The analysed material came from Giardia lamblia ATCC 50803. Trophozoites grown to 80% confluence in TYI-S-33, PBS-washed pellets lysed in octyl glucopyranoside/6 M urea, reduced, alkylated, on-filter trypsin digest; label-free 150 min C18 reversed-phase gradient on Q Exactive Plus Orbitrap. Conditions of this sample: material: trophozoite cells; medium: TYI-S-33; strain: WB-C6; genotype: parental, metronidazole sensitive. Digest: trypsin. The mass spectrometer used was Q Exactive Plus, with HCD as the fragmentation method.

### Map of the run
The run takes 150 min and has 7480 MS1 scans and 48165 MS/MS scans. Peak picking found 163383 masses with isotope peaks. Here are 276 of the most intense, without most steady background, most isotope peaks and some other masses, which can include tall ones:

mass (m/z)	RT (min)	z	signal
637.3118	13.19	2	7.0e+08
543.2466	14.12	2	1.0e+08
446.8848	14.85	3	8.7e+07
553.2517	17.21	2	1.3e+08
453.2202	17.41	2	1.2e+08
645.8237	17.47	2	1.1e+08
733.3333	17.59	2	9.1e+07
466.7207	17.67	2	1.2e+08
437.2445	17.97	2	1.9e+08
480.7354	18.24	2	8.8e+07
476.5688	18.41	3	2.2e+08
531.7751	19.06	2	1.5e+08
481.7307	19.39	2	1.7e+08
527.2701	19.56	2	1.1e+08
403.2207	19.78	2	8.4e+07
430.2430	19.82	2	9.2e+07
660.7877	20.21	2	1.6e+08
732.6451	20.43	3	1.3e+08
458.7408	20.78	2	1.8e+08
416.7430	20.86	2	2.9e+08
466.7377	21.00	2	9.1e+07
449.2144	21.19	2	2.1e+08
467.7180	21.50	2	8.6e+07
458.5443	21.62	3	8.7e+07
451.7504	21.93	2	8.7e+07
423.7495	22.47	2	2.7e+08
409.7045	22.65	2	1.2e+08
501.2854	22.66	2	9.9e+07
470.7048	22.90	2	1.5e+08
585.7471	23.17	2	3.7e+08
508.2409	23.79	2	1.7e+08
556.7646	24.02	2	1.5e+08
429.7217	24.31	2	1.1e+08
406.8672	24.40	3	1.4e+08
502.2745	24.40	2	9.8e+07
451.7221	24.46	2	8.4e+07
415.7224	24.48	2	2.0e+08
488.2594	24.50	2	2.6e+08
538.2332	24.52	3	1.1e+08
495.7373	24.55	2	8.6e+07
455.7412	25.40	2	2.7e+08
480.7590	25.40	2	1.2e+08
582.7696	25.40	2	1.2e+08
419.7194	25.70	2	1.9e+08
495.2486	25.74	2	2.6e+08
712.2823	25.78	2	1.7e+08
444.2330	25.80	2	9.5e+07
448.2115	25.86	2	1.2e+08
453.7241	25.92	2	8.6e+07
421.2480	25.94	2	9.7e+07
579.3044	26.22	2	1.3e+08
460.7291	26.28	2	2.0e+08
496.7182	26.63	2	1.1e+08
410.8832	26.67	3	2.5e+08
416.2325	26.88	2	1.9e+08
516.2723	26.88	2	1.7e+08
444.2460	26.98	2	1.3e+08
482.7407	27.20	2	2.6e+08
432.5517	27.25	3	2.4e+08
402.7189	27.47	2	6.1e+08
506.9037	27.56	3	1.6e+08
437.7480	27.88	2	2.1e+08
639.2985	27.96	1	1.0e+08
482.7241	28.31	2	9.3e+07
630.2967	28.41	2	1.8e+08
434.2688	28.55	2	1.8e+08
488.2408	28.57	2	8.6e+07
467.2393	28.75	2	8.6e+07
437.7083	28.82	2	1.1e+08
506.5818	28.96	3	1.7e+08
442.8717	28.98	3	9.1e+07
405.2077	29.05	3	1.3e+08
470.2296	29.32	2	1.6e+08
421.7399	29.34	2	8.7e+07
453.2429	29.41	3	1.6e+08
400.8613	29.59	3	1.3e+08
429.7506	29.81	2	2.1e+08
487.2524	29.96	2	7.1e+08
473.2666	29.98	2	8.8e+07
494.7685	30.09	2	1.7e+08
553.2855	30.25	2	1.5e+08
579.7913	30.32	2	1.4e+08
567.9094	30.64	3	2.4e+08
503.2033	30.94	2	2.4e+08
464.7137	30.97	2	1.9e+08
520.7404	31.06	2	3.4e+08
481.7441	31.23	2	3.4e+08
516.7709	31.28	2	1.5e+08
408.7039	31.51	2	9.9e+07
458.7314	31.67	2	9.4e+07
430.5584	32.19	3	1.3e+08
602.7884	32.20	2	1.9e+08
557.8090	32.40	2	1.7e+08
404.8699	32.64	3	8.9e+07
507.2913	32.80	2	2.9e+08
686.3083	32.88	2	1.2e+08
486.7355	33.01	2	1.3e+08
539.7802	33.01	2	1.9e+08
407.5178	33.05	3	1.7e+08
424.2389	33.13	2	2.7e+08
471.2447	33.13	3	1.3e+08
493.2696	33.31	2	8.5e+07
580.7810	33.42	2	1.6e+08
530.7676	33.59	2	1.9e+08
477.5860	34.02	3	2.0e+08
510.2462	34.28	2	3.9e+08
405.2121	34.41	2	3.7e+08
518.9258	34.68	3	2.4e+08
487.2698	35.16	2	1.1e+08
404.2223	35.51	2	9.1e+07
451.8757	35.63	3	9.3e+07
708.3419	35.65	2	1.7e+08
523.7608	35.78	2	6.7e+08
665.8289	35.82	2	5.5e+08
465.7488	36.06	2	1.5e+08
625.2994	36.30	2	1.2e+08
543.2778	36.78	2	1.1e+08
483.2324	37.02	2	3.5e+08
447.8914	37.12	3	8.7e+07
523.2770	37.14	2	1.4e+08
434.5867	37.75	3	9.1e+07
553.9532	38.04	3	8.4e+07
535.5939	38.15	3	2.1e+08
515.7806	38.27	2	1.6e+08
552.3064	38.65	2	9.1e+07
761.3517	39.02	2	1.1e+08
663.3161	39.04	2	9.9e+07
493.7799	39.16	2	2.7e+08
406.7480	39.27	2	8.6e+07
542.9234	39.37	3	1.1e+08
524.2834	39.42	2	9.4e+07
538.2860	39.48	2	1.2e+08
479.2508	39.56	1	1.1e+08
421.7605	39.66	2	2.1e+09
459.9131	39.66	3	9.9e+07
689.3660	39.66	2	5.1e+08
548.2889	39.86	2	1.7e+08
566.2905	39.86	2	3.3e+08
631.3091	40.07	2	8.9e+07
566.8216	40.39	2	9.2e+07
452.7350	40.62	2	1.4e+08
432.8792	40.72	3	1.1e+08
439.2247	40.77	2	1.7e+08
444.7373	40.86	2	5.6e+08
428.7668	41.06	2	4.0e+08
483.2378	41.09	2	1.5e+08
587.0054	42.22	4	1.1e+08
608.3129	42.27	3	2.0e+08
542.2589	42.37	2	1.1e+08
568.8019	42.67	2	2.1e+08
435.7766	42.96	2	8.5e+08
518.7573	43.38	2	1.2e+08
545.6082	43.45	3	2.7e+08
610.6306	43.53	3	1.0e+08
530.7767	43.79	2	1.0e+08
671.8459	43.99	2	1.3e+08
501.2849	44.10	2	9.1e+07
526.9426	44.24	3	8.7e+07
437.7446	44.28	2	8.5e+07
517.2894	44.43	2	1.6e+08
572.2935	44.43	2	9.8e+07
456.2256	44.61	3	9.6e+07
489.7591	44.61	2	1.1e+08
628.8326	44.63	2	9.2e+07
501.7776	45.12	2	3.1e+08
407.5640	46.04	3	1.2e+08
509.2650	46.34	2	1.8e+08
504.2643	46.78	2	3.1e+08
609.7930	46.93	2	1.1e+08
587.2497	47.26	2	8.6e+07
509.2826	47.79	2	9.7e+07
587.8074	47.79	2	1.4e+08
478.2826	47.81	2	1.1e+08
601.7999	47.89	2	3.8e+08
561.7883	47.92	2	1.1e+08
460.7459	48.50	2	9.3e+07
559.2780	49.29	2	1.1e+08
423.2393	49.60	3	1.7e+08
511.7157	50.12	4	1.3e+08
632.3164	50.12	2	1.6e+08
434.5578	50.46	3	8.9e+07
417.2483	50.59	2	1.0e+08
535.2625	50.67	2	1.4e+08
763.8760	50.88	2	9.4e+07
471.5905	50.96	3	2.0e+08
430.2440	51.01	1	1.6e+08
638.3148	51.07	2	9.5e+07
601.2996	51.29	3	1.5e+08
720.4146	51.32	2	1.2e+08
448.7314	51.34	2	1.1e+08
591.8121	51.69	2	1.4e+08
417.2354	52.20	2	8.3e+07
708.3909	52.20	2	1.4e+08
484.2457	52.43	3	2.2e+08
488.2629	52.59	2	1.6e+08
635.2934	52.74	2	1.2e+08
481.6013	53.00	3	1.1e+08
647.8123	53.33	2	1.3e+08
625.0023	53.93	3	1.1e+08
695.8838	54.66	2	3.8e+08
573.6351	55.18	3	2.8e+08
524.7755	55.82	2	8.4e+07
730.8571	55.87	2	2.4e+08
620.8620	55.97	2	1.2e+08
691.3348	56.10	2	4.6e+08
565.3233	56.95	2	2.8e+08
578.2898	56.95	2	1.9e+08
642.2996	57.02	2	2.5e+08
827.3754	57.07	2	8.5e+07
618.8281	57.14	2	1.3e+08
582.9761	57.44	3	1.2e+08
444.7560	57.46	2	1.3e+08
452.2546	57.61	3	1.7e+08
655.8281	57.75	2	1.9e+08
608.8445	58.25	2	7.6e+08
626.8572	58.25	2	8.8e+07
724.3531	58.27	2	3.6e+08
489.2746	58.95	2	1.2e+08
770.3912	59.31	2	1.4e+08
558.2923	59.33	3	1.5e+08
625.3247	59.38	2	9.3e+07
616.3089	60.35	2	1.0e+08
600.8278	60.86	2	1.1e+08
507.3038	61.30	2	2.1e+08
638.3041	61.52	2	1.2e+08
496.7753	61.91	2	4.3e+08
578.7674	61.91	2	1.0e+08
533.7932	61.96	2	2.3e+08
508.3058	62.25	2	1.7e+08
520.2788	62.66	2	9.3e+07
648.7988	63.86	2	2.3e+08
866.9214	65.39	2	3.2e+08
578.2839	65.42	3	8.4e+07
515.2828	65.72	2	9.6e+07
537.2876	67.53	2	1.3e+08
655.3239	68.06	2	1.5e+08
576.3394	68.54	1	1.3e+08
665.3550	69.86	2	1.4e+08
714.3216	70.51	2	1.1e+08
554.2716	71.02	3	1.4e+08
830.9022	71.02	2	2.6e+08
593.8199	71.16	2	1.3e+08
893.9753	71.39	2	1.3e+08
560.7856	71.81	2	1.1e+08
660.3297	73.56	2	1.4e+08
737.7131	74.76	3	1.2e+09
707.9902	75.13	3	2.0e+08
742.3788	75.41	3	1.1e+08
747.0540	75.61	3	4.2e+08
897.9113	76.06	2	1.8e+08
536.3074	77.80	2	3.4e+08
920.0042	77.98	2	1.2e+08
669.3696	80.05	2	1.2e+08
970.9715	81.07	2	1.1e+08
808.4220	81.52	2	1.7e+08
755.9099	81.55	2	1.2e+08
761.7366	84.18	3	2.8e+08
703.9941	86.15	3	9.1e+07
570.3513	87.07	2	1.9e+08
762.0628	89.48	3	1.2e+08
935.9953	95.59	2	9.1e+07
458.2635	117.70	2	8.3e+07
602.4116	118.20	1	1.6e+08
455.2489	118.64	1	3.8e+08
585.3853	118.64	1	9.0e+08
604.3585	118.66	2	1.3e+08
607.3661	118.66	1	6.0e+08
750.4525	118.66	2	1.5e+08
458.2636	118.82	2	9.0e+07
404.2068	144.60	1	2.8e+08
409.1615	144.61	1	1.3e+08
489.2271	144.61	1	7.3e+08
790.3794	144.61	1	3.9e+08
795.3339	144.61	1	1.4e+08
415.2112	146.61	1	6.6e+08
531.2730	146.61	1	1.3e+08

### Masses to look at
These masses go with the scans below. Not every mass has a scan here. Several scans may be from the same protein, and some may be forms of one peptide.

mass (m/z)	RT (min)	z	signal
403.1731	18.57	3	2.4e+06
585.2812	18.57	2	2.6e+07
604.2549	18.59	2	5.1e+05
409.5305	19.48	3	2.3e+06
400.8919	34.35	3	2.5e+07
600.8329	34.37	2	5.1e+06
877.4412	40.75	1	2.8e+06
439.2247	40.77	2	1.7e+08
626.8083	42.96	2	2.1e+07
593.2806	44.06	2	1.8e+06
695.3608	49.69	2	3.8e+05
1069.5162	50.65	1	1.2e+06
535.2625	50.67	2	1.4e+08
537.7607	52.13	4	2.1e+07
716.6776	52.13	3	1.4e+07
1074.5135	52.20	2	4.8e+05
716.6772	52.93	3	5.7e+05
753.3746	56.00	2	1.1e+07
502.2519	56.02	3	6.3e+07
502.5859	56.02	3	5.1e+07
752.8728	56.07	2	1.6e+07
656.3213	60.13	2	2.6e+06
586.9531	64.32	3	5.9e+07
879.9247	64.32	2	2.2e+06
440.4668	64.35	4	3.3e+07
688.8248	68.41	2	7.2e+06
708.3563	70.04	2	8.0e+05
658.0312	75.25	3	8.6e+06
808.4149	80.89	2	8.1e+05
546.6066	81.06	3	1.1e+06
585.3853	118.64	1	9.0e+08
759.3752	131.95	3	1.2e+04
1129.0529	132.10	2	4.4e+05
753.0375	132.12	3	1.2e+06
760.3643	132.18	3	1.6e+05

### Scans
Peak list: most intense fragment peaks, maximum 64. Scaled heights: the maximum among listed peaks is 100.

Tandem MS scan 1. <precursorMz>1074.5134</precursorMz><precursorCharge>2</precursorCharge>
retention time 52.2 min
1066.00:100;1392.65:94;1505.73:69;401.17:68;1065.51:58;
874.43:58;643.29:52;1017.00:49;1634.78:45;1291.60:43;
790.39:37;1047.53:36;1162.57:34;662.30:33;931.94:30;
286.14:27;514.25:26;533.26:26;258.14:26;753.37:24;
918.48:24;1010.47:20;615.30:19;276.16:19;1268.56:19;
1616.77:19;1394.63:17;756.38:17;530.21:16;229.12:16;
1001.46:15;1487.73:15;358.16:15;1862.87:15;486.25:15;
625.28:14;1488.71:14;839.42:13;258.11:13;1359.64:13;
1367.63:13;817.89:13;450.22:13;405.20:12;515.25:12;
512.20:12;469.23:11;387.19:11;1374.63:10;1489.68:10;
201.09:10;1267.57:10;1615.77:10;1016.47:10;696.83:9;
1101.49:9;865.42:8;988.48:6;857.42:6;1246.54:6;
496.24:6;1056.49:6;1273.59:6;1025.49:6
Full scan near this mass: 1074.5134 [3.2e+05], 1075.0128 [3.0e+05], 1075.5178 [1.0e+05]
First choice: DGIDLELTEDEKKEQEEK
Certainty: firm, 99%
Protein: Heat shock protein 90 (GL50803_0098054, A0A644F9H9)
Fragment assignments: 1066.00 -> precursor-17(2+), 1392.65 -> y11, 1505.73 -> y12, 401.17 -> b4, 1065.51 -> precursor-18(2+), 874.43 -> y14(2+), 643.29 -> b6, 1017.00 -> y17(2+), 1634.78 -> y13, 1291.60 -> y10, 790.39 -> y6, 1047.53 -> y8, 1162.57 -> y9, 662.30 -> y5, 931.94 -> y15(2+), 286.14 -> b3, 514.25 -> b5, 533.26 -> y4, 258.14 -> a3, 753.37 -> y12(2+), 918.48 -> y7, 615.30 -> a6, 276.16 -> y2, 1616.77 -> y13-18, 756.38 -> b7, 229.12 -> internal-ID, 1001.46 -> b17(2+), 1487.73 -> y12-18, 358.16 -> internal-DLE, 1862.87 -> y15, 486.25 -> a5, 625.28 -> b6-18, 1488.71 -> y12-17, 839.42 -> b8-18, 258.11 -> internal-EQ, 817.89 -> y13(2+), 405.20 -> y3, 515.25 -> y4-18, 387.19 -> y3-18, 1374.63 -> y11-18, 1615.77 -> b14, 696.83 -> y11(2+), 1101.49 -> b10, 865.42 -> y14-18(2+), 988.48 -> y16(2+), 857.42 -> b8, 496.24 -> b5-18, 1273.59 -> y10-18

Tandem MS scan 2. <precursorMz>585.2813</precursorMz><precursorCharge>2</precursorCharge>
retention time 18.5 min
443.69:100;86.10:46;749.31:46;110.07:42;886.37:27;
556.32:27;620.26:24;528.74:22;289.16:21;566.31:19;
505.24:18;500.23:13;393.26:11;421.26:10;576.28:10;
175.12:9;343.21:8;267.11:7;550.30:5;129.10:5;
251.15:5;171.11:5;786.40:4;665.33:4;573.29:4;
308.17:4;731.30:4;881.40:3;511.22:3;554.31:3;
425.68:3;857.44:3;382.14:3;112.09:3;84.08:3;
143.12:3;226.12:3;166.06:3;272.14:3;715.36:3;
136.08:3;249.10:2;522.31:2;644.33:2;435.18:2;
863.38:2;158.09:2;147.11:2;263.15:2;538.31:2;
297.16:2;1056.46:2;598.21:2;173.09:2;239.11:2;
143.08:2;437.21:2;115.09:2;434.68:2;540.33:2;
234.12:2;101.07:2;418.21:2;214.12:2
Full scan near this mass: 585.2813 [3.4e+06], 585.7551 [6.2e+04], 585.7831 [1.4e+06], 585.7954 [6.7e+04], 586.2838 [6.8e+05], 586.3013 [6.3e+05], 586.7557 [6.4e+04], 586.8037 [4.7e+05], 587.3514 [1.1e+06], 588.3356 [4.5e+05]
First choice: LGIHEDSENR
Certainty: firm, 99%
Protein: Heat shock protein 90 (GL50803_0098054, A0A644F9H9)
Fragment assignments: 443.69 -> y7(2+), 86.10 -> immonium L/I, 749.31 -> y6, 110.07 -> immonium H, 886.37 -> y7, 620.26 -> y5, 528.74 -> y9(2+), 289.16 -> y2, 505.24 -> y4, 500.23 -> y8(2+), 393.26 -> a4, 421.26 -> b4, 576.28 -> precursor-18(2+), 175.12 -> y1, 267.11 -> internal-HE, 550.30 -> b5, 251.15 -> internal-IH, 171.11 -> b2, 665.33 -> b6, 308.17 -> internal-GIH, 731.30 -> y6-18, 881.40 -> b8, 382.14 -> internal-HED, 112.09 -> immonium R-17, 143.12 -> a2, 272.14 -> y2-17, 249.10 -> internal-HE-18, 522.31 -> a5, 435.18 -> y7-17(2+), 863.38 -> b8-18, 158.09 -> y1-17, 1056.46 -> y9, 239.11 -> internal-HE-28, 437.21 -> internal-GIHE, 434.68 -> y7-18(2+), 418.21 -> y3

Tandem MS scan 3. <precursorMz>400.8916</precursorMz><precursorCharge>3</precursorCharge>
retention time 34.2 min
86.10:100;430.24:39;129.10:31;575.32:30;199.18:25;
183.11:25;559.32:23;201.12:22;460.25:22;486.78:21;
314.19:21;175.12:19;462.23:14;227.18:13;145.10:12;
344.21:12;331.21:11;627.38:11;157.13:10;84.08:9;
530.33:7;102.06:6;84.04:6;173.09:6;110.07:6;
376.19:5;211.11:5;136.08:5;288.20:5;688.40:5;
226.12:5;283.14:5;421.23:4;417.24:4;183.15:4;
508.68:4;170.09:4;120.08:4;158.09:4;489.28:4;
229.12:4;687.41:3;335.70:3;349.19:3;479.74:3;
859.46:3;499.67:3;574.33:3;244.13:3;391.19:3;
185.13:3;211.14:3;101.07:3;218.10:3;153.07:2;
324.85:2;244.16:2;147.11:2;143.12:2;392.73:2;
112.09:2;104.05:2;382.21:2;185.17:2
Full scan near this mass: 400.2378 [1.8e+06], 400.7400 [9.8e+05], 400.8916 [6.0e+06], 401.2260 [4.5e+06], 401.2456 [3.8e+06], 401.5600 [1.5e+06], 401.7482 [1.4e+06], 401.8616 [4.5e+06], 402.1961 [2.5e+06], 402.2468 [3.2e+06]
First choice: EVLGDKVEGVR
Certainty: firm, 99%
Protein: Heat shock protein 90 (GL50803_0098054, A0A644F9H9)
Fragment assignments: 86.10 -> immonium L/I, 430.24 -> y8(2+), 559.32 -> y5, 201.12 -> a2, 460.25 -> y4, 486.78 -> y9(2+), 175.12 -> y1, 344.21 -> y6(2+), 331.21 -> y3, 84.08 -> immonium K-17, 102.06 -> a1, 84.04 -> immonium E-18, 211.11 -> b2-18, 421.23 -> y8-18(2+), 158.09 -> y1-17, 229.12 -> b2, 687.41 -> y6, 335.70 -> y6-17(2+), 859.46 -> y8, 244.13 -> internal-DK, 324.85 -> y9(3+), 112.09 -> immonium R-17

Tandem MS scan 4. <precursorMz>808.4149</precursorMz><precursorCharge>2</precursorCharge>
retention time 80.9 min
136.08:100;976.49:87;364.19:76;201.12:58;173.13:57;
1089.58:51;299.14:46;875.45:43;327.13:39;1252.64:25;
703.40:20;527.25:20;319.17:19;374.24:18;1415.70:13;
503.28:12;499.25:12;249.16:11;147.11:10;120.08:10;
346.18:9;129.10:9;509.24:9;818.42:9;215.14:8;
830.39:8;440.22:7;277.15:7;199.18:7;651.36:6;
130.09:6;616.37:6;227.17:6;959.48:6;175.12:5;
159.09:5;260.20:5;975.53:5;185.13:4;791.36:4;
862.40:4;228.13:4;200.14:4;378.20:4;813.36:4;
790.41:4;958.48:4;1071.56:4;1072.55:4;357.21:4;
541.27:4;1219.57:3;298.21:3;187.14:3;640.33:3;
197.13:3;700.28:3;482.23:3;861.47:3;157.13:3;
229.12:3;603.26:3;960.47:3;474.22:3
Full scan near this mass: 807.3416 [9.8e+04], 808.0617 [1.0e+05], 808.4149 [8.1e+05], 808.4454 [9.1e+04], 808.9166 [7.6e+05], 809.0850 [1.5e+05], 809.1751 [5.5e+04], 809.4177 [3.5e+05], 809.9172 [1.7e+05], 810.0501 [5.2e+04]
First choice: SIYYITGDSLENLK
Certainty: firm, 99%
Protein: Heat shock protein 90 (GL50803_0098054, A0A644F9H9)
Fragment assignments: 136.08 -> immonium Y, 976.49 -> y9, 364.19 -> b3, 201.12 -> b2, 173.13 -> a2, 1089.58 -> y10, 299.14 -> internal-YY-28, 875.45 -> y8, 327.13 -> internal-YY, 1252.64 -> y11, 703.40 -> y6, 527.25 -> b4, 374.24 -> y3, 1415.70 -> y12, 503.28 -> y4, 499.25 -> a4, 249.16 -> internal-IY-28, 147.11 -> y1, 346.18 -> b3-18, 129.10 -> y1-18, 509.24 -> b4-18, 818.42 -> y7, 215.14 -> internal-IT, 440.22 -> internal-IYY, 277.15 -> internal-IY, 130.09 -> y1-17, 616.37 -> y5, 260.20 -> y2, 228.13 -> internal-NL, 200.14 -> internal-NL-28, 378.20 -> internal-YIT, 958.48 -> y9-18, 1071.56 -> y10-18, 1072.55 -> y10-17, 357.21 -> y3-17, 541.27 -> internal-YYIT, 187.14 -> internal-IT-28, 640.33 -> b5, 197.13 -> internal-IT-18

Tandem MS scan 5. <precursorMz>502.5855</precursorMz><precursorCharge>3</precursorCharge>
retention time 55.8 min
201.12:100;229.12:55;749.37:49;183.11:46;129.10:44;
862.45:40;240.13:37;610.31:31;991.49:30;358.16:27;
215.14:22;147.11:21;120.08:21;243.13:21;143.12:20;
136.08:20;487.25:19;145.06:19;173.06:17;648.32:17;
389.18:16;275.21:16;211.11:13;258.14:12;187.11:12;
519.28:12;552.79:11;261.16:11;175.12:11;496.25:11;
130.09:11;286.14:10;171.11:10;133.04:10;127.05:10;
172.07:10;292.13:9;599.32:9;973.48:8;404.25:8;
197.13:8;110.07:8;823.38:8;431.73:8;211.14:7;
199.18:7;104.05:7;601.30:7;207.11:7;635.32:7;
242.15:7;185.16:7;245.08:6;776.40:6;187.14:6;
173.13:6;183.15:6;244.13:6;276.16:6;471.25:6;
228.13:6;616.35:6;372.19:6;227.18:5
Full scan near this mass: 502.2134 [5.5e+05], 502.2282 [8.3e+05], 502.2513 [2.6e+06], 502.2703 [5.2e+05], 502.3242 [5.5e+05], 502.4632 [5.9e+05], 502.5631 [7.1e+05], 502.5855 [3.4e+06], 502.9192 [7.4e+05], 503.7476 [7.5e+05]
First choice: DGIDLELTEDEKK via the M+1 peak
Certainty: firm, 99%
Protein: Heat shock protein 90 (GL50803_0098054, A0A644F9H9)
Fragment assignments: 749.37 -> y6, 129.10 -> y1-18, 862.45 -> y7, 610.31 -> y10(2+), 991.49 -> y8, 358.16 -> internal-DLE, 147.11 -> y1, 487.25 -> y8-18(2+), 145.06 -> a2, 173.06 -> b2, 648.32 -> y5, 275.21 -> y2, 258.14 -> a3, 519.28 -> y4, 552.79 -> y9(2+), 496.25 -> y8(2+), 130.09 -> y1-17, 286.14 -> b3, 973.48 -> y8-18, 404.25 -> y3, 431.73 -> y7(2+), 601.30 -> y10-18(2+), 471.25 -> internal-IDLE

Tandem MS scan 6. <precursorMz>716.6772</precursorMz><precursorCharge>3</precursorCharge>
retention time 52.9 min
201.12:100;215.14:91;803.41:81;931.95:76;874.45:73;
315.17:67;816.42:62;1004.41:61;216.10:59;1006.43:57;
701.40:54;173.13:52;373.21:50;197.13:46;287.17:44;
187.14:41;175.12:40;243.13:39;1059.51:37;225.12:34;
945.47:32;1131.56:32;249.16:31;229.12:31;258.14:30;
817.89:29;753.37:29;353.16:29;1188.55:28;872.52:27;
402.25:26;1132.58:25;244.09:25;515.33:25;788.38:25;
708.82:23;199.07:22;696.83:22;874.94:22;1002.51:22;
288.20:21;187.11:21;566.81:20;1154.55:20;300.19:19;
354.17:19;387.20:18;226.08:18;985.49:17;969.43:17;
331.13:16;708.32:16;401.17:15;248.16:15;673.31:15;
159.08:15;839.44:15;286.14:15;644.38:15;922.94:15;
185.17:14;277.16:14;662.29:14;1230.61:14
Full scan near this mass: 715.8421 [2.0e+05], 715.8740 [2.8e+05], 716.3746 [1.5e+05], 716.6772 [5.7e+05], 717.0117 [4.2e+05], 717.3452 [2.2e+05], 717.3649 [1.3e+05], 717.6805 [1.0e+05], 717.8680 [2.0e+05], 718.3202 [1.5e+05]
The same neutral mass as scan 1, at another charge. The peaks in common include that scan's b3, b4, y11(2+), y12(2+), y13(2+) and y15(2+).
First choice: DGIDLELTEDEKKEQEEK
Certainty: good, 90%
Protein: Heat shock protein 90 (GL50803_0098054, A0A644F9H9)
Fragment assignments: 931.95 -> y15(2+), 258.14 -> a3, 817.89 -> y13(2+), 753.37 -> y12(2+), 696.83 -> y11(2+), 401.17 -> b4, 286.14 -> b3, 922.94 -> y15-18(2+)
Likely co-fragmented peptide: SLVEQAPSELETK, 2+, precursor 715.87. Ions: 201.12 -> b2, 248.16 -> y2, 300.19 -> b3, 803.41 -> y7, 874.45 -> y8, 1002.51 -> y9

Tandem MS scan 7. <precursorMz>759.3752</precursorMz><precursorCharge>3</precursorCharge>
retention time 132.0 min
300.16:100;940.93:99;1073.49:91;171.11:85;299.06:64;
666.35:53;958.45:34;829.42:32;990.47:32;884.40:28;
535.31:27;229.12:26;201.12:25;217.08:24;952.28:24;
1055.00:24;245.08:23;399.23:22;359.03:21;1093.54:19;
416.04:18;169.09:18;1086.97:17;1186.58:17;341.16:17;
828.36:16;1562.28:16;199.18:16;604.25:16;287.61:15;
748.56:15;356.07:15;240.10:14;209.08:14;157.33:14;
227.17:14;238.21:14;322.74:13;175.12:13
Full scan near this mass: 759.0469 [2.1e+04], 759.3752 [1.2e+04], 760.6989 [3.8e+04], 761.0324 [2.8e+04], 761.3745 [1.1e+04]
First choice: GIEVLLM(+15.99)DEAIDEYMTSSLK via the M+3 peak
Certainty: good, 90%
Protein: Heat shock protein 90 (GL50803_0098054, A0A644F9H9)
Fragment assignments: 300.16 -> b3, 1073.49 -> y9, 171.11 -> b2, 666.35 -> y6, 958.45 -> y8, 829.42 -> y7, 535.31 -> y5, 229.12 -> internal-EV, 201.12 -> internal-SL, 217.08 -> internal-DE-28, 245.08 -> internal-DE, 399.23 -> b4, 1186.58 -> y10, 199.18 -> internal-LL-28, 227.17 -> internal-LL

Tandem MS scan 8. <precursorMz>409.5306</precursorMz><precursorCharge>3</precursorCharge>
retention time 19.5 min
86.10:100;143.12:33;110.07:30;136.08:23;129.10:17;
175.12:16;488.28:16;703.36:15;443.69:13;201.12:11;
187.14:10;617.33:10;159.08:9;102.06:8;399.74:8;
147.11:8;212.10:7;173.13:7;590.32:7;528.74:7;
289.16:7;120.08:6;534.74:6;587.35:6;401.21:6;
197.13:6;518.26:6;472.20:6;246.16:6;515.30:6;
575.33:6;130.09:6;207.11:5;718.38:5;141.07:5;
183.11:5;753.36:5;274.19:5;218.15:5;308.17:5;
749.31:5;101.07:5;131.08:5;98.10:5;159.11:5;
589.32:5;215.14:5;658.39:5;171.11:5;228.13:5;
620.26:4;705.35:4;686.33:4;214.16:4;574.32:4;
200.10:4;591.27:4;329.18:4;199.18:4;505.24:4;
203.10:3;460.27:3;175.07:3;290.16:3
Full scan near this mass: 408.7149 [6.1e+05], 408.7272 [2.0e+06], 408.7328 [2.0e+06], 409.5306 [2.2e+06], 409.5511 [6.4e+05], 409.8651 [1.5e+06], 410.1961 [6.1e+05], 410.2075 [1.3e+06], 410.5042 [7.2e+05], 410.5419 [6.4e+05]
Relative to scan 2, this peptide measures about 57.02 Da heavier. Recurring here: scan 2's y1, y2, y4, y5, y6, y7(2+) and y9(2+). Shifted by that mass: scan 2's b2 to 228.13.
First choice: (+57.02)-LGIHEDSENR
Certainty: tentative, 60%
Alternative assignments: LGIH(+57.02)EDSENR [speculative, 10%]
Protein: Heat shock protein 90 (GL50803_0098054, A0A644F9H9), if the peptide is right
Fragment assignments for the first candidate: 86.10 -> immonium L/I, 143.12 -> a1, 110.07 -> immonium H, 175.12 -> y1, 443.69 -> y7(2+), 102.06 -> immonium E, 528.74 -> y9(2+), 289.16 -> y2, 308.17 -> internal-GIH, 749.31 -> y6, 589.32 -> b5-18, 171.11 -> b1, 228.13 -> b2, 620.26 -> y5, 505.24 -> y4, 460.27 -> b4-18

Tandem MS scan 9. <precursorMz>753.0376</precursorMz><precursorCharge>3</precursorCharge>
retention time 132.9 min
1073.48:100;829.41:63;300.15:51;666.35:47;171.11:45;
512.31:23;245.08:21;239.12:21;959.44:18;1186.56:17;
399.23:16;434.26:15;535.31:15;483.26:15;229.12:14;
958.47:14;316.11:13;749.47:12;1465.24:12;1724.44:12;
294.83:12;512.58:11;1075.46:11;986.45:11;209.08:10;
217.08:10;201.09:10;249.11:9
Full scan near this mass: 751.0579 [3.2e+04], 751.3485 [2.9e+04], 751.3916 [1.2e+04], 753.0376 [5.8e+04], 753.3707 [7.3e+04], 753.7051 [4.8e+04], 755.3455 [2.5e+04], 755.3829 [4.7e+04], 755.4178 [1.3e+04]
First choice: GIEVLLMDEAIDEYMTSSLK
Certainty: firm, 99%
Protein: Heat shock protein 90 (GL50803_0098054, A0A644F9H9)
Fragment assignments: 1073.48 -> y9, 829.41 -> y7, 300.15 -> b3, 666.35 -> y6, 171.11 -> b2, 512.31 -> b5, 245.08 -> internal-DE, 1186.56 -> y10, 399.23 -> b4, 434.26 -> y4, 535.31 -> y5, 229.12 -> internal-EV, 316.11 -> internal-DEA, 217.08 -> internal-DE-28, 201.09 -> internal-EA

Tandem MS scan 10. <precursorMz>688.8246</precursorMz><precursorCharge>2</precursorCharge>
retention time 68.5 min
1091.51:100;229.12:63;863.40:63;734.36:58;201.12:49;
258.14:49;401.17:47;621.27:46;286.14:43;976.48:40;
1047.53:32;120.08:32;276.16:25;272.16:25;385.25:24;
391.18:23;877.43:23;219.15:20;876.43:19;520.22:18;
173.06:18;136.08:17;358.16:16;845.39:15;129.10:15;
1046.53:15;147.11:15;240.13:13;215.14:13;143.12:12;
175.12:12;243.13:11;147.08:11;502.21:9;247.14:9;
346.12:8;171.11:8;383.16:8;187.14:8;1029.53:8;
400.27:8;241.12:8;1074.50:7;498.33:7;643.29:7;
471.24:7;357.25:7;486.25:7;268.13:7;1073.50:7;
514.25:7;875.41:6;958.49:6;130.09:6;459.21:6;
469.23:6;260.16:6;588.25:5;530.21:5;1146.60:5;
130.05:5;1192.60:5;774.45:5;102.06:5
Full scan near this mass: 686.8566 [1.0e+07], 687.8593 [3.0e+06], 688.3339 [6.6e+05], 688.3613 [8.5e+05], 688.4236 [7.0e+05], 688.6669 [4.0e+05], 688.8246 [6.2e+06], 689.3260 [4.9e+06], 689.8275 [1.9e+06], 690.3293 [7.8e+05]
Against scan 1, this peptide measures about 771.38 Da lighter. Recurring here: scan 1's b3, b4, b5, b6 and y2. Shifted by that mass: that scan's y9 to 391.18 (y3 here), y10 to 520.22 (y4 here), y11 to 621.27 (y5 here), y12 to 734.36 (y6 here), y13 to 863.40 (y7 here).
First choice: DGIDLELTEDEK
Certainty: firm, 99%
Protein: Heat shock protein 90 (GL50803_0098054, A0A644F9H9)
Fragment assignments: 1091.51 -> y9, 229.12 -> internal-ID, 863.40 -> y7, 734.36 -> y6, 201.12 -> internal-ID-28, 258.14 -> a3, 401.17 -> b4, 621.27 -> y5, 286.14 -> b3, 976.48 -> y8, 276.16 -> y2, 391.18 -> y3, 520.22 -> y4, 173.06 -> b2, 358.16 -> internal-DLE, 845.39 -> y7-18, 129.10 -> y1-18, 147.11 -> y1, 215.14 -> internal-LT, 143.12 -> internal-GI-28, 243.13 -> internal-LE, 502.21 -> y4-18, 346.12 -> internal-TED, 171.11 -> internal-GI, 383.16 -> b4-18, 187.14 -> internal-LT-28, 643.29 -> b6, 471.24 -> internal-IDLE, 268.13 -> b3-18, 1073.50 -> y9-18, 514.25 -> b5, 130.09 -> y1-17, 459.21 -> internal-LTED, 102.06 -> immonium E

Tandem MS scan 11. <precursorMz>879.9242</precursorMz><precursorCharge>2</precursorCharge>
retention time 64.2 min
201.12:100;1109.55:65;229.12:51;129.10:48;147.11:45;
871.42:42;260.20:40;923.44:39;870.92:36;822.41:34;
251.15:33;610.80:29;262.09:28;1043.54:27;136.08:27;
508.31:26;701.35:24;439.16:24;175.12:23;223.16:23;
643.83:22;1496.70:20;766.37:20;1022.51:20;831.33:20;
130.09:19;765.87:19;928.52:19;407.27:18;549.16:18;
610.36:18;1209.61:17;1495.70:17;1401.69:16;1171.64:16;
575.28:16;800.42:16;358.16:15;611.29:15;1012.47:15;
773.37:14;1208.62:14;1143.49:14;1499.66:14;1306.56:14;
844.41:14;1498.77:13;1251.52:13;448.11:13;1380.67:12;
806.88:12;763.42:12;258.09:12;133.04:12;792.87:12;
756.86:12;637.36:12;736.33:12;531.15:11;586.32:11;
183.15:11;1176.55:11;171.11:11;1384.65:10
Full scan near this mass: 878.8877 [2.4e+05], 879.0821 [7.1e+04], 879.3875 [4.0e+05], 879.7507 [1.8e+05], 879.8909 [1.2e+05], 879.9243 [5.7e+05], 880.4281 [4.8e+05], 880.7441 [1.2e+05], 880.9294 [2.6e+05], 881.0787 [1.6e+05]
First choice: DLEDDKDKYETFLK
Certainty: firm, 99%
Protein: Heat shock protein 90 (GL50803_0098054, A0A644F9H9)
Fragment assignments: 201.12 -> a2, 229.12 -> b2, 129.10 -> y1-18, 147.11 -> y1, 871.42 -> precursor-17(2+), 260.20 -> y2, 870.92 -> precursor-18(2+), 822.41 -> y13(2+), 1043.54 -> y8, 136.08 -> immonium Y, 508.31 -> y4, 701.35 -> y11(2+), 643.83 -> y10(2+), 766.37 -> y12(2+)+i, 831.33 -> b7, 130.09 -> y1-17, 765.87 -> y12(2+), 928.52 -> y7, 407.27 -> y3, 1401.69 -> y11, 1171.64 -> y9, 800.42 -> y6, 358.16 -> b3, 1499.66 -> b12, 806.88 -> b13(2+), 756.86 -> y12-18(2+), 637.36 -> y5, 586.32 -> y9(2+), 1384.65 -> y11-17

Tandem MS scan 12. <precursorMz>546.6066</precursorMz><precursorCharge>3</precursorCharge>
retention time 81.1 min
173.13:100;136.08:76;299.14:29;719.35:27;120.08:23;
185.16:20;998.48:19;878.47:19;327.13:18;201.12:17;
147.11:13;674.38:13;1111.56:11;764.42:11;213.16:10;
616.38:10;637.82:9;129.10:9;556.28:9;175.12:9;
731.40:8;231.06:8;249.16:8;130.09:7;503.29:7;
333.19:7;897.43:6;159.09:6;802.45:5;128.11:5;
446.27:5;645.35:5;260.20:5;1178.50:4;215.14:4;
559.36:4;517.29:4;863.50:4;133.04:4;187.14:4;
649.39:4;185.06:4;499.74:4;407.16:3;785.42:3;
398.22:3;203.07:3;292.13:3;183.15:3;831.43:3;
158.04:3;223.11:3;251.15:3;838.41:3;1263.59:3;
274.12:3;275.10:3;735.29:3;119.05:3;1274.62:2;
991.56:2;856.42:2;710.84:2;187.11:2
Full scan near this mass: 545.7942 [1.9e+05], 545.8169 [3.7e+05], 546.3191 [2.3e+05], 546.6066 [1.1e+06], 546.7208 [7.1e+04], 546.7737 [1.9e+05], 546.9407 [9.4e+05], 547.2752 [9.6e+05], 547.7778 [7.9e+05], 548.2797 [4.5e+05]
Relative to scan 4, the neutral mass is about 21.98 Da heavier. The peaks in common include scan 4's b2, y1 and y2. Shifted by that mass: that scan's y8 to 897.43, y9 to 998.48, y10 to 1111.56, y11 to 1274.62.
First choice: SIYYITGDSLENLK + a sodium ion in place of a proton (+21.982 Da) (site open)
Certainty: good, 90%
Protein: Heat shock protein 90 (GL50803_0098054, A0A644F9H9)
Fragment assignments: 173.13 -> a2, 136.08 -> immonium Y, 299.14 -> internal-YY-28, 719.35 -> y12(2+), 998.48 -> y9, 327.13 -> internal-YY, 201.12 -> b2, 147.11 -> y1, 1111.56 -> y10, 637.82 -> y11(2+), 129.10 -> y1-18, 556.28 -> y10(2+), 130.09 -> y1-17, 897.43 -> y8, 260.20 -> y2, 215.14 -> internal-IT, 187.14 -> internal-IT-28, 499.74 -> y9(2+), 1274.62 -> y11, 710.84 -> y12-17(2+)

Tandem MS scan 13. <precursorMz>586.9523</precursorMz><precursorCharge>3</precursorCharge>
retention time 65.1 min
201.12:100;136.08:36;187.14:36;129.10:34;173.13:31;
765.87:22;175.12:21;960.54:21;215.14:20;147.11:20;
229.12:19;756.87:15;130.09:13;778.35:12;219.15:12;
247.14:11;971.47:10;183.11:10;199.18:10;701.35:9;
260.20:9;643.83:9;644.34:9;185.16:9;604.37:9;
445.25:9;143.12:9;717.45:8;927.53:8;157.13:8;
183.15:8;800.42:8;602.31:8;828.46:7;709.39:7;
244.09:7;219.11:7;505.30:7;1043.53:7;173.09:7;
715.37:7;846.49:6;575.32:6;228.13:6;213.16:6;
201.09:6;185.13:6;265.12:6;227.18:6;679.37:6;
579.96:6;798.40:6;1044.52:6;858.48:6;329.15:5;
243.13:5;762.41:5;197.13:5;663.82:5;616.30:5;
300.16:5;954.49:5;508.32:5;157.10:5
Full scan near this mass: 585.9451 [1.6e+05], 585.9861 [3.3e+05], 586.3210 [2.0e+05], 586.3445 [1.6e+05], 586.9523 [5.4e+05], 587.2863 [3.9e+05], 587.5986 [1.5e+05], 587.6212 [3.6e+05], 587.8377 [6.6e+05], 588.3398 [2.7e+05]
The same neutral mass as scan 11, in a different charge state. The peaks in common include scan 11's y1, y2, y4, y6, y8, y10(2+), y11(2+) and y12(2+).
First choice: DLEDDKDKYETFLK
Certainty: firm, 99%
Protein: Heat shock protein 90 (GL50803_0098054, A0A644F9H9)
Fragment assignments: 201.12 -> a2, 136.08 -> immonium Y, 129.10 -> y1-18, 765.87 -> y12(2+), 147.11 -> y1, 229.12 -> b2, 756.87 -> y12-18(2+), 130.09 -> y1-17, 701.35 -> y11(2+), 260.20 -> y2, 643.83 -> y10(2+), 800.42 -> y6, 1043.53 -> y8, 508.32 -> y4

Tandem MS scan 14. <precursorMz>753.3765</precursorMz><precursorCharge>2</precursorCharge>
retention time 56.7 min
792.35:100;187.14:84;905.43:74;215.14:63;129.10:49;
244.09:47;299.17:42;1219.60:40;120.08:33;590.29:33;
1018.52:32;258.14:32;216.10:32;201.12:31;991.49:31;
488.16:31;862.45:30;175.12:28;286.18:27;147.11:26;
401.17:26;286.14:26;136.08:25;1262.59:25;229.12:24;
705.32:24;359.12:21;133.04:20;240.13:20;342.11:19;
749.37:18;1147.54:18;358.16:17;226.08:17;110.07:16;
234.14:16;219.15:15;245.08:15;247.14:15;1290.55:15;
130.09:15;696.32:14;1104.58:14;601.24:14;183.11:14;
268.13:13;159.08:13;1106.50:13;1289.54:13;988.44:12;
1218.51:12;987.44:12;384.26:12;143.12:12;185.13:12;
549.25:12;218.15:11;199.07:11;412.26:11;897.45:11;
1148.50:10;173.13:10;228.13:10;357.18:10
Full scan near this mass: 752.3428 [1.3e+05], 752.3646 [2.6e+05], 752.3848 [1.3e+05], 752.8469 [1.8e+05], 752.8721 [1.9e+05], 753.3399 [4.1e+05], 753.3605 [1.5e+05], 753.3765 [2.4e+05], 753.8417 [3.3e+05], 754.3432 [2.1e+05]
First choice: DGIDLELTEDEKK via the M+1 peak
Certainty: firm, 99%
Protein: Heat shock protein 90 (GL50803_0098054, A0A644F9H9)
Fragment assignments: 129.10 -> y1-18, 1219.60 -> y10, 258.14 -> a3, 991.49 -> y8, 862.45 -> y7, 147.11 -> y1, 401.17 -> b4, 286.14 -> b3, 749.37 -> y6, 130.09 -> y1-17, 1104.58 -> y9, 268.13 -> b3-18

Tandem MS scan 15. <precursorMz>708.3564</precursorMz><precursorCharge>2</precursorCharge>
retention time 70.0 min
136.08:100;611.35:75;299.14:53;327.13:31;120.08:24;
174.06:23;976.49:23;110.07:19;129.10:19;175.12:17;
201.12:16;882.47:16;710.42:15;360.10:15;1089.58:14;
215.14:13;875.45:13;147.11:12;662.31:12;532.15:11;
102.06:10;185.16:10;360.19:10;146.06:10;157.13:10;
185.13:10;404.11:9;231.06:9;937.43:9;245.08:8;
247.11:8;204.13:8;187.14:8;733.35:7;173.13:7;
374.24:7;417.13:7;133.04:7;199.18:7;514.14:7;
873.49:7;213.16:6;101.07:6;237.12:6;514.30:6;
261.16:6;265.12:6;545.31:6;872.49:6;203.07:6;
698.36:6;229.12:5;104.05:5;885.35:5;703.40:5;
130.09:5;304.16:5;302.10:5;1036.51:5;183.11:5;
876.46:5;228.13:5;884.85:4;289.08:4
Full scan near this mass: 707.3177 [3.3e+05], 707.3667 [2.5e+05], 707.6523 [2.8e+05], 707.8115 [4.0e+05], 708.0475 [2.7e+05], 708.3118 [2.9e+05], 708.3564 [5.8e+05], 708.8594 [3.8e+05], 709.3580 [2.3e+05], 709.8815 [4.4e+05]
Against scan 4, this peptide measures about 200.12 Da lighter. Recurring here: that scan's y1, y3, y6, y8, y9 and y10. Shifted by that mass: that scan's b4 to 327.13 (b2 here).
First choice: YYITGDSLENLK
Certainty: firm, 99%
Protein: Heat shock protein 90 (GL50803_0098054, A0A644F9H9)
Fragment assignments: 136.08 -> immonium Y, 299.14 -> a2, 327.13 -> b2, 976.49 -> y9, 129.10 -> y1-18, 1089.58 -> y10, 875.45 -> y8, 147.11 -> y1, 102.06 -> immonium E, 374.24 -> y3, 703.40 -> y6, 130.09 -> y1-17

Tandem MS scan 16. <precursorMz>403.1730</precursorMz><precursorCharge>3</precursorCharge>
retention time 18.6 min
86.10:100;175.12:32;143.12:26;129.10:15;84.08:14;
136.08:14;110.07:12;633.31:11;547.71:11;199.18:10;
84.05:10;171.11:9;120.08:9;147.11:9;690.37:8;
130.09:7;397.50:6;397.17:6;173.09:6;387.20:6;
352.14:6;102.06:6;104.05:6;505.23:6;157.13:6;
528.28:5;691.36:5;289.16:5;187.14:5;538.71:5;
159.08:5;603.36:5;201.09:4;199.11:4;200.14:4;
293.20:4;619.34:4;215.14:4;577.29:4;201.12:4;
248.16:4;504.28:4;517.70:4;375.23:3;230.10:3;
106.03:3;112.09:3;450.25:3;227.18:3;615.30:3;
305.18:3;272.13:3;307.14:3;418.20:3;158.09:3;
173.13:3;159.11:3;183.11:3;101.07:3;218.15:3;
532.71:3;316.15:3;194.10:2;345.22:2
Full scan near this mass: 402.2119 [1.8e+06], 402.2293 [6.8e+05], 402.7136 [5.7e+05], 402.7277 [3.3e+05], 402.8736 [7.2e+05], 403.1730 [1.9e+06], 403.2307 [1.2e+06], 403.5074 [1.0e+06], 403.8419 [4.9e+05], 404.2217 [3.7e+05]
Compared with scan 2, this peptide measures about 37.95 Da heavier. Shared peaks include that scan's b2, y1, y2, y3 and y4. Shifted by that mass, divided by the ion's charge: scan 2's y9(2+) to 547.71.
First choice: LGIHEDSENR with a calcium ion in place of two protons (+37.947 Da) (unlocalised)
Certainty: good, 90%
Protein: Heat shock protein 90 (GL50803_0098054, A0A644F9H9)
Fragment assignments: 86.10 -> immonium L/I, 175.12 -> y1, 143.12 -> a2, 110.07 -> immonium H, 547.71 -> y9(2+), 84.05 -> immonium E-18, 171.11 -> b2, 397.50 -> precursor-18(3+)+i, 397.17 -> precursor-18(3+), 352.14 -> b6(2+), 102.06 -> immonium E, 505.23 -> y4, 289.16 -> y2, 538.71 -> y9-18(2+), 112.09 -> immonium R-17, 272.13 -> y2-17, 418.20 -> y3, 158.09 -> y1-17

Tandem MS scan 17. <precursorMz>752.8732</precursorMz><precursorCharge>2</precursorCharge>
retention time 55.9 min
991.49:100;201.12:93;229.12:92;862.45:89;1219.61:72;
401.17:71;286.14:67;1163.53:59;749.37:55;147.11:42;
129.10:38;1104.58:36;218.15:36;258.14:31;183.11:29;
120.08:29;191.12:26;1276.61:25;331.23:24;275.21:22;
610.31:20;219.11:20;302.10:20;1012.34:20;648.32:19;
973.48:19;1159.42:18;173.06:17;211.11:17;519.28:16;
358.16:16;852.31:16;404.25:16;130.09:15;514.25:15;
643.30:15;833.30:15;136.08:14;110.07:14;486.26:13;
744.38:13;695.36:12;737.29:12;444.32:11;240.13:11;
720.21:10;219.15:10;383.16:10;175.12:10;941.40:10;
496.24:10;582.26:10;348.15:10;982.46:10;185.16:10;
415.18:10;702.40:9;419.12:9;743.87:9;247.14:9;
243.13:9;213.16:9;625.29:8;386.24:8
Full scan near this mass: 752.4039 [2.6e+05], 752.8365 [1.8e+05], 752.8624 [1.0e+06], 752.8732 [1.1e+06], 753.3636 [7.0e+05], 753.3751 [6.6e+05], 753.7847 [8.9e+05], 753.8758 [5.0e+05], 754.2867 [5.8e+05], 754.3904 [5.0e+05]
Compared with scan 10, the neutral mass is about 128.10 Da heavier. Shared peaks include scan 10's b2, b3, b4, b5, b6 and y1. Shifted by that mass: that scan's y2 to 404.25 (y3 here), y3 to 519.28 (y4 here), y4 to 648.32 (y5 here), y5 to 749.37 (y6 here), y6 to 862.45 (y7 here).
First choice: DGIDLELTEDEKK
Certainty: firm, 99%
Protein: Heat shock protein 90 (GL50803_0098054, A0A644F9H9)
Fragment assignments: 991.49 -> y8, 201.12 -> internal-ID-28, 229.12 -> internal-ID, 862.45 -> y7, 1219.61 -> y10, 401.17 -> b4, 286.14 -> b3, 749.37 -> y6, 147.11 -> y1, 129.10 -> y1-18, 1104.58 -> y9, 258.14 -> a3, 275.21 -> y2, 610.31 -> y10(2+), 648.32 -> y5, 973.48 -> y8-18, 173.06 -> b2, 519.28 -> y4, 358.16 -> internal-DLE, 404.25 -> y3, 130.09 -> y1-17, 514.25 -> b5, 643.30 -> b6, 486.26 -> a5, 695.36 -> y12(2+), 383.16 -> b4-18, 743.87 -> precursor-18(2+), 243.13 -> internal-LE, 625.29 -> b6-18, 386.24 -> y3-18

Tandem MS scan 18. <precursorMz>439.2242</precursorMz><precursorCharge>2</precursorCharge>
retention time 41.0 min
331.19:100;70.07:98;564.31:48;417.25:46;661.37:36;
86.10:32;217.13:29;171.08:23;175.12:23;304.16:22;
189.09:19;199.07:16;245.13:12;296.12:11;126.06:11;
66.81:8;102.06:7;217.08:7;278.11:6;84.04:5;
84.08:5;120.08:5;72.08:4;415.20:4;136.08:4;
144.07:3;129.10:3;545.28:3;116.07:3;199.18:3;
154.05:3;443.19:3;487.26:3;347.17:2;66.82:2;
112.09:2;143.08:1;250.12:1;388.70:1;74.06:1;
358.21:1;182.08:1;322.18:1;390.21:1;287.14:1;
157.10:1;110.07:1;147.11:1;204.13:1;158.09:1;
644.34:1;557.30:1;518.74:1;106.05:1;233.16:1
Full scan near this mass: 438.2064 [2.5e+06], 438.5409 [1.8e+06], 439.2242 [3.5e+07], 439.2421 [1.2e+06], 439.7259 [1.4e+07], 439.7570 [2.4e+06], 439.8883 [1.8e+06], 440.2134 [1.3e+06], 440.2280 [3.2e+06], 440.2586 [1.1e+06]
First choice: ESPFLER
Certainty: firm, 99%
Protein: Heat shock protein 90 (GL50803_0098054, A0A644F9H9)
Fragment assignments: 331.19 -> y5(2+), 70.07 -> immonium P, 564.31 -> y4, 417.25 -> y3, 661.37 -> y5, 86.10 -> immonium L/I, 217.13 -> internal-PF-28, 175.12 -> y1, 304.16 -> y2, 189.09 -> a2, 199.07 -> b2-18, 245.13 -> internal-PF, 296.12 -> b3-18, 102.06 -> a1, 217.08 -> b2, 84.04 -> immonium E-18, 120.08 -> immonium F, 443.19 -> b4-18, 112.09 -> immonium R-17, 358.21 -> internal-PFL, 322.18 -> y5-18(2+), 287.14 -> y2-17, 158.09 -> y1-17, 644.34 -> y5-17

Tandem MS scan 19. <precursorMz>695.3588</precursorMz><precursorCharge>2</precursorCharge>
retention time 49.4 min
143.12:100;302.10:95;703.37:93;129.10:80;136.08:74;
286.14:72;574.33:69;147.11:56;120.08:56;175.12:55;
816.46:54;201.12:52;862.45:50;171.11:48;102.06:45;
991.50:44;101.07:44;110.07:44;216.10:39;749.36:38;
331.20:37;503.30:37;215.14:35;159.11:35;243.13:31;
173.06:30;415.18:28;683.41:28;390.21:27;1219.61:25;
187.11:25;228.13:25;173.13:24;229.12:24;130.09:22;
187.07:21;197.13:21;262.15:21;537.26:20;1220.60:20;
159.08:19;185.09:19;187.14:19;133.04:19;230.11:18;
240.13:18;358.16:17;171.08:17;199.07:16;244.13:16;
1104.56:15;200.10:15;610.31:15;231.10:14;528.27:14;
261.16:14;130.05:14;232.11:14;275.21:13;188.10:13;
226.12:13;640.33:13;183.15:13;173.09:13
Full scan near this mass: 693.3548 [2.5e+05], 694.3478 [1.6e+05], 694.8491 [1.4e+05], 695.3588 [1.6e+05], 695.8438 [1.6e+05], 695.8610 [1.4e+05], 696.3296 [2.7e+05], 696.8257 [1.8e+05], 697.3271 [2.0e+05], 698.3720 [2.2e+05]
Compared with scan 17, the neutral mass is about 115.03 Da lighter. The peaks in common include scan 17's y1, y2, y6, y7, y8, y9, y10 and y10(2+). Moved by the same mass: that scan's b3 to 171.11 (b2 here), b4 to 286.14 (b3 here), b6 to 528.27 (b5 here).
First choice: GIDLELTEDEKK
Certainty: firm, 99%
Protein: Heat shock protein 90 (GL50803_0098054, A0A644F9H9)
Fragment assignments: 143.12 -> a2, 129.10 -> y1-18, 286.14 -> b3, 147.11 -> y1, 862.45 -> y7, 171.11 -> b2, 102.06 -> immonium E, 991.50 -> y8, 749.36 -> y6, 1219.61 -> y10, 130.09 -> y1-17, 358.16 -> internal-DLE, 1104.56 -> y9, 610.31 -> y10(2+), 528.27 -> b5, 275.21 -> y2

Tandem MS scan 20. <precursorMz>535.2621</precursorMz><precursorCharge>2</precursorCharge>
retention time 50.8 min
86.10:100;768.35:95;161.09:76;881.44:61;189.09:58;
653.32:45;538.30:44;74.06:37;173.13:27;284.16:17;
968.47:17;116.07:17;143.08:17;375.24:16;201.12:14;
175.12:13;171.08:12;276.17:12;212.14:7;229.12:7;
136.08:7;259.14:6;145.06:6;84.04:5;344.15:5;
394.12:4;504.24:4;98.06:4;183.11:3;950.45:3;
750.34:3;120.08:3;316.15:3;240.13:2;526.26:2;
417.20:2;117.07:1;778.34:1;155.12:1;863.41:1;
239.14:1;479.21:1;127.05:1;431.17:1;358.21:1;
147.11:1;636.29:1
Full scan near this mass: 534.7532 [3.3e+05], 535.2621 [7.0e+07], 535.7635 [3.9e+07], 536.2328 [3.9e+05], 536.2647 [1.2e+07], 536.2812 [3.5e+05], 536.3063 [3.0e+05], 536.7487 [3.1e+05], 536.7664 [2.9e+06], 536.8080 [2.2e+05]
First choice: TSLDDYVTR
Certainty: firm, 99%
Protein: Heat shock protein 90 (GL50803_0098054, A0A644F9H9)
Fragment assignments: 86.10 -> immonium L/I, 768.35 -> y6, 161.09 -> a2, 881.44 -> y7, 189.09 -> b2, 653.32 -> y5, 538.30 -> y4, 74.06 -> a1, 173.13 -> internal-SL-28, 284.16 -> b3-18, 968.47 -> y8, 375.24 -> y3, 201.12 -> internal-SL, 175.12 -> y1, 171.08 -> b2-18, 276.17 -> y2, 229.12 -> internal-LD, 136.08 -> immonium Y, 259.14 -> y2-17, 344.15 -> internal-LDD, 394.12 -> internal-DDY, 183.11 -> internal-SL-18, 950.45 -> y8-18, 750.34 -> y6-18, 316.15 -> internal-SLD, 526.26 -> precursor-18(2+), 417.20 -> b4, 479.21 -> internal-DYVT, 431.17 -> internal-SLDD, 358.21 -> y3-17, 636.29 -> y5-17

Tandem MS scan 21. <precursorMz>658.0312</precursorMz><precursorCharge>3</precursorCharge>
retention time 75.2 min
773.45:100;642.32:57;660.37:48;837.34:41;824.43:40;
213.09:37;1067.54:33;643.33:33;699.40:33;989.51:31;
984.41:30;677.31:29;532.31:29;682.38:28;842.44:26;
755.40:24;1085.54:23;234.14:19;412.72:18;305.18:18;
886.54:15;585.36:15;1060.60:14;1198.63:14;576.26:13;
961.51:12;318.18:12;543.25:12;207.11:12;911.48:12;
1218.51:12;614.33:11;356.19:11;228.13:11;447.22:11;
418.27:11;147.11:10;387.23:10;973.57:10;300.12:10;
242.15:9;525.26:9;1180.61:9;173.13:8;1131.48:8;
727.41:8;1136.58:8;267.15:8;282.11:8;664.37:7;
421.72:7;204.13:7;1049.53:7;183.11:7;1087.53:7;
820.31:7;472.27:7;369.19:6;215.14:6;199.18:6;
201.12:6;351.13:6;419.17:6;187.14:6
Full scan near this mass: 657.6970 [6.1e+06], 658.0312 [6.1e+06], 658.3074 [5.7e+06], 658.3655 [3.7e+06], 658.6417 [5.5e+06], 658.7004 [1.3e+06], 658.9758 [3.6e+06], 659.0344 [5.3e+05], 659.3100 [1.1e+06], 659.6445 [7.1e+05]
First choice: KTLELNPDSSIIQNLASK via the M+1 peak
Certainty: firm, 99%
Protein: Heat shock protein 90 (GL50803_0098054, A0A644F9H9)
Fragment assignments: 773.45 -> y7, 660.37 -> y6, 213.09 -> internal-PD, 1067.54 -> b10-18, 643.33 -> y6-17, 699.40 -> b6, 532.31 -> y5, 682.38 -> b6-17, 1085.54 -> b10, 234.14 -> y2, 305.18 -> y3, 886.54 -> y8, 585.36 -> b5, 1060.60 -> y10, 1198.63 -> b11, 911.48 -> b8, 356.19 -> internal-IQN, 228.13 -> internal-LN, 418.27 -> y4, 147.11 -> y1, 387.23 -> y7(2+), 973.57 -> y9, 300.12 -> internal-PDS, 242.15 -> internal-IQ, 1180.61 -> b11-18, 282.11 -> internal-PDS-18, 472.27 -> b4, 215.14 -> internal-TL, 201.12 -> y4-17(2+), 187.14 -> internal-TL-28

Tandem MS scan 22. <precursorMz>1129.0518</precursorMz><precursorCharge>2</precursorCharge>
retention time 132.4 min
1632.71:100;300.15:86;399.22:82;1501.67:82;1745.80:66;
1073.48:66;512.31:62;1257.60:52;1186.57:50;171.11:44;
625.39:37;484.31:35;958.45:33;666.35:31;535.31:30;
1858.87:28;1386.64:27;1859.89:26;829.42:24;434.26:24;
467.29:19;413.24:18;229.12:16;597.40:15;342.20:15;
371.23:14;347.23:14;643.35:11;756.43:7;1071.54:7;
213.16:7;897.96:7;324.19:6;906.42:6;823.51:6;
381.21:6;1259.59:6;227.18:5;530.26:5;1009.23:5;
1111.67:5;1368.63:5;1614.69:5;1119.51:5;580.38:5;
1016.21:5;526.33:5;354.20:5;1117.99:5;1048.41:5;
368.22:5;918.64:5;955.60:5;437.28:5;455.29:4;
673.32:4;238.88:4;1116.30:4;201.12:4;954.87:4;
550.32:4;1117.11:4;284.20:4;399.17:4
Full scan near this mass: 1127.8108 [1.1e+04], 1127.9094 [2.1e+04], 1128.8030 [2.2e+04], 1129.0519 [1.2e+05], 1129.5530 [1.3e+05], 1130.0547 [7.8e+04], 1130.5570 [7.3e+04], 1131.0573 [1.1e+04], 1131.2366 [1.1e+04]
Same neutral mass as scan 9, in a different charge state. The peaks in common include scan 9's b4, b5, y4, y5, y6, y7, y9 and y10.
First choice: GIEVLLMDEAIDEYMTSSLK
Certainty: firm, 99%
Protein: Heat shock protein 90 (GL50803_0098054, A0A644F9H9)
Fragment assignments: 1632.71 -> y14, 300.15 -> b3, 399.22 -> b4, 1501.67 -> y13, 1745.80 -> y15, 1073.48 -> y9, 512.31 -> b5, 1257.60 -> y11, 1186.57 -> y10, 171.11 -> b2, 625.39 -> b6, 484.31 -> a5, 958.45 -> y8, 666.35 -> y6, 535.31 -> y5, 1858.87 -> y16, 1386.64 -> y12, 829.42 -> y7, 434.26 -> y4, 229.12 -> internal-EV, 597.40 -> a6, 342.20 -> internal-IEV, 371.23 -> a4, 347.23 -> y3, 756.43 -> b7, 1071.54 -> b10, 213.16 -> internal-VL, 324.19 -> internal-IEV-18, 381.21 -> b4-18, 227.18 -> internal-LL, 1368.63 -> y12-18, 1614.69 -> y14-18, 455.29 -> internal-IEVL, 201.12 -> internal-SL

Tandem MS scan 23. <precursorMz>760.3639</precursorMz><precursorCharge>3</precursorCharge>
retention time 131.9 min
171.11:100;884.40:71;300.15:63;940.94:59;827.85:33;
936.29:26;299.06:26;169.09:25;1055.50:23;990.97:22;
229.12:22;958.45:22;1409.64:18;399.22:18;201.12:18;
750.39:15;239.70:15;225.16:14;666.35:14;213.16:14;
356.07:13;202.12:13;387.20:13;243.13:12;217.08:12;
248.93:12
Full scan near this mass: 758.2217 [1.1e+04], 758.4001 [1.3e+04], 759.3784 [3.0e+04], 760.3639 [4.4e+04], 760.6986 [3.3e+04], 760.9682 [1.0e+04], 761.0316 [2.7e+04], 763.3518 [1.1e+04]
First choice: GIEVLLMDEAIDEYMTSSLK plus a sodium ion in place of a proton (+21.982 Da), site not determined
Certainty: tentative, 40%
Protein: Heat shock protein 90 (GL50803_0098054, A0A644F9H9), if the peptide is right
Fragment assignments: 171.11 -> b2, 884.40 -> y15(2+), 300.15 -> b3, 940.94 -> y16(2+), 827.85 -> y14(2+), 229.12 -> internal-EV, 958.45 -> y8, 399.22 -> b4, 201.12 -> internal-SL, 666.35 -> y6, 213.16 -> internal-VL, 243.13 -> internal-IE

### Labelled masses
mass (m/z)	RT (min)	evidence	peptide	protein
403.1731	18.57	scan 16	LGIHEDSENR with a calcium ion in place of two protons (+37.947 Da) (unlocalised)	Heat shock protein 90 (A0A644F9H9)
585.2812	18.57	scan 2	LGIHEDSENR	Heat shock protein 90 (A0A644F9H9)
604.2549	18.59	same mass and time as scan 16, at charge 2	LGIHEDSENR with a calcium ion in place of two protons (+37.947 Da) (unlocalised)	Heat shock protein 90 (A0A644F9H9)
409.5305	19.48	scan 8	(+57.02)-LGIHEDSENR (uncertain)	Heat shock protein 90 (A0A644F9H9), if the peptide is right
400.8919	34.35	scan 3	EVLGDKVEGVR	Heat shock protein 90 (A0A644F9H9)
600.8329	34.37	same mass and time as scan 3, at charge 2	EVLGDKVEGVR	Heat shock protein 90 (A0A644F9H9)
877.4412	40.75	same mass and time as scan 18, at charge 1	ESPFLER	Heat shock protein 90 (A0A644F9H9)
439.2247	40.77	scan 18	ESPFLER	Heat shock protein 90 (A0A644F9H9)
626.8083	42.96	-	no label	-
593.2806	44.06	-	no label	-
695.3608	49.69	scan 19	GIDLELTEDEKK	Heat shock protein 90 (A0A644F9H9)
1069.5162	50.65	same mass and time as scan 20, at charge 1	TSLDDYVTR	Heat shock protein 90 (A0A644F9H9)
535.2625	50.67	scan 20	TSLDDYVTR	Heat shock protein 90 (A0A644F9H9)
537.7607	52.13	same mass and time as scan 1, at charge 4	DGIDLELTEDEKKEQEEK	Heat shock protein 90 (A0A644F9H9)
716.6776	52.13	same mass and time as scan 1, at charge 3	DGIDLELTEDEKKEQEEK	Heat shock protein 90 (A0A644F9H9)
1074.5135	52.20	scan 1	DGIDLELTEDEKKEQEEK	Heat shock protein 90 (A0A644F9H9)
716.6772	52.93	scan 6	DGIDLELTEDEKKEQEEK	Heat shock protein 90 (A0A644F9H9)
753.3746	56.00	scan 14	DGIDLELTEDEKK via the M+1 peak	Heat shock protein 90 (A0A644F9H9)
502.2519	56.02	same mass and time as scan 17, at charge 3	DGIDLELTEDEKK	Heat shock protein 90 (A0A644F9H9)
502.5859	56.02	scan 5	DGIDLELTEDEKK via the M+1 peak	Heat shock protein 90 (A0A644F9H9)
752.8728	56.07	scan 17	DGIDLELTEDEKK	Heat shock protein 90 (A0A644F9H9)
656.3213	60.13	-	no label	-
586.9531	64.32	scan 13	DLEDDKDKYETFLK	Heat shock protein 90 (A0A644F9H9)
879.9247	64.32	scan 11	DLEDDKDKYETFLK	Heat shock protein 90 (A0A644F9H9)
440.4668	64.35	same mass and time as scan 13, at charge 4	DLEDDKDKYETFLK	Heat shock protein 90 (A0A644F9H9)
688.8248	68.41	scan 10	DGIDLELTEDEK	Heat shock protein 90 (A0A644F9H9)
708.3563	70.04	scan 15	YYITGDSLENLK	Heat shock protein 90 (A0A644F9H9)
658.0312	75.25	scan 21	KTLELNPDSSIIQNLASK via the M+1 peak	Heat shock protein 90 (A0A644F9H9)
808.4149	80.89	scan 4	SIYYITGDSLENLK	Heat shock protein 90 (A0A644F9H9)
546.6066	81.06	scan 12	SIYYITGDSLENLK with a sodium ion in place of a proton (+21.982 Da); the site is not settled	Heat shock protein 90 (A0A644F9H9)
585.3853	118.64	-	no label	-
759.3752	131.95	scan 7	GIEVLLM(+15.99)DEAIDEYMTSSLK via the M+3 peak	Heat shock protein 90 (A0A644F9H9)
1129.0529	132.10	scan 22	GIEVLLMDEAIDEYMTSSLK	Heat shock protein 90 (A0A644F9H9)
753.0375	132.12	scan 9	GIEVLLMDEAIDEYMTSSLK	Heat shock protein 90 (A0A644F9H9)
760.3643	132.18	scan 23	GIEVLLMDEAIDEYMTSSLK + a sodium ion in place of a proton (+21.982 Da) (site open) (only a guess)	Heat shock protein 90 (A0A644F9H9), if the peptide is right

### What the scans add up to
- Scans 1, 2, 3, 4, 5, 6, 7, 9, 10, 11, 12, 13, 14, 15, 16, 17, 18, 19, 20, 21 and 22: 13 peptides of Heat shock protein 90 (GL50803_0098054, A0A644F9H9). These scans cover residues 405-418, 426-435, 454-462, 469-489, 494-513, 526-543, 556-566 and 612-629 of its 704 residues. Scans 8 and 23 may belong here too.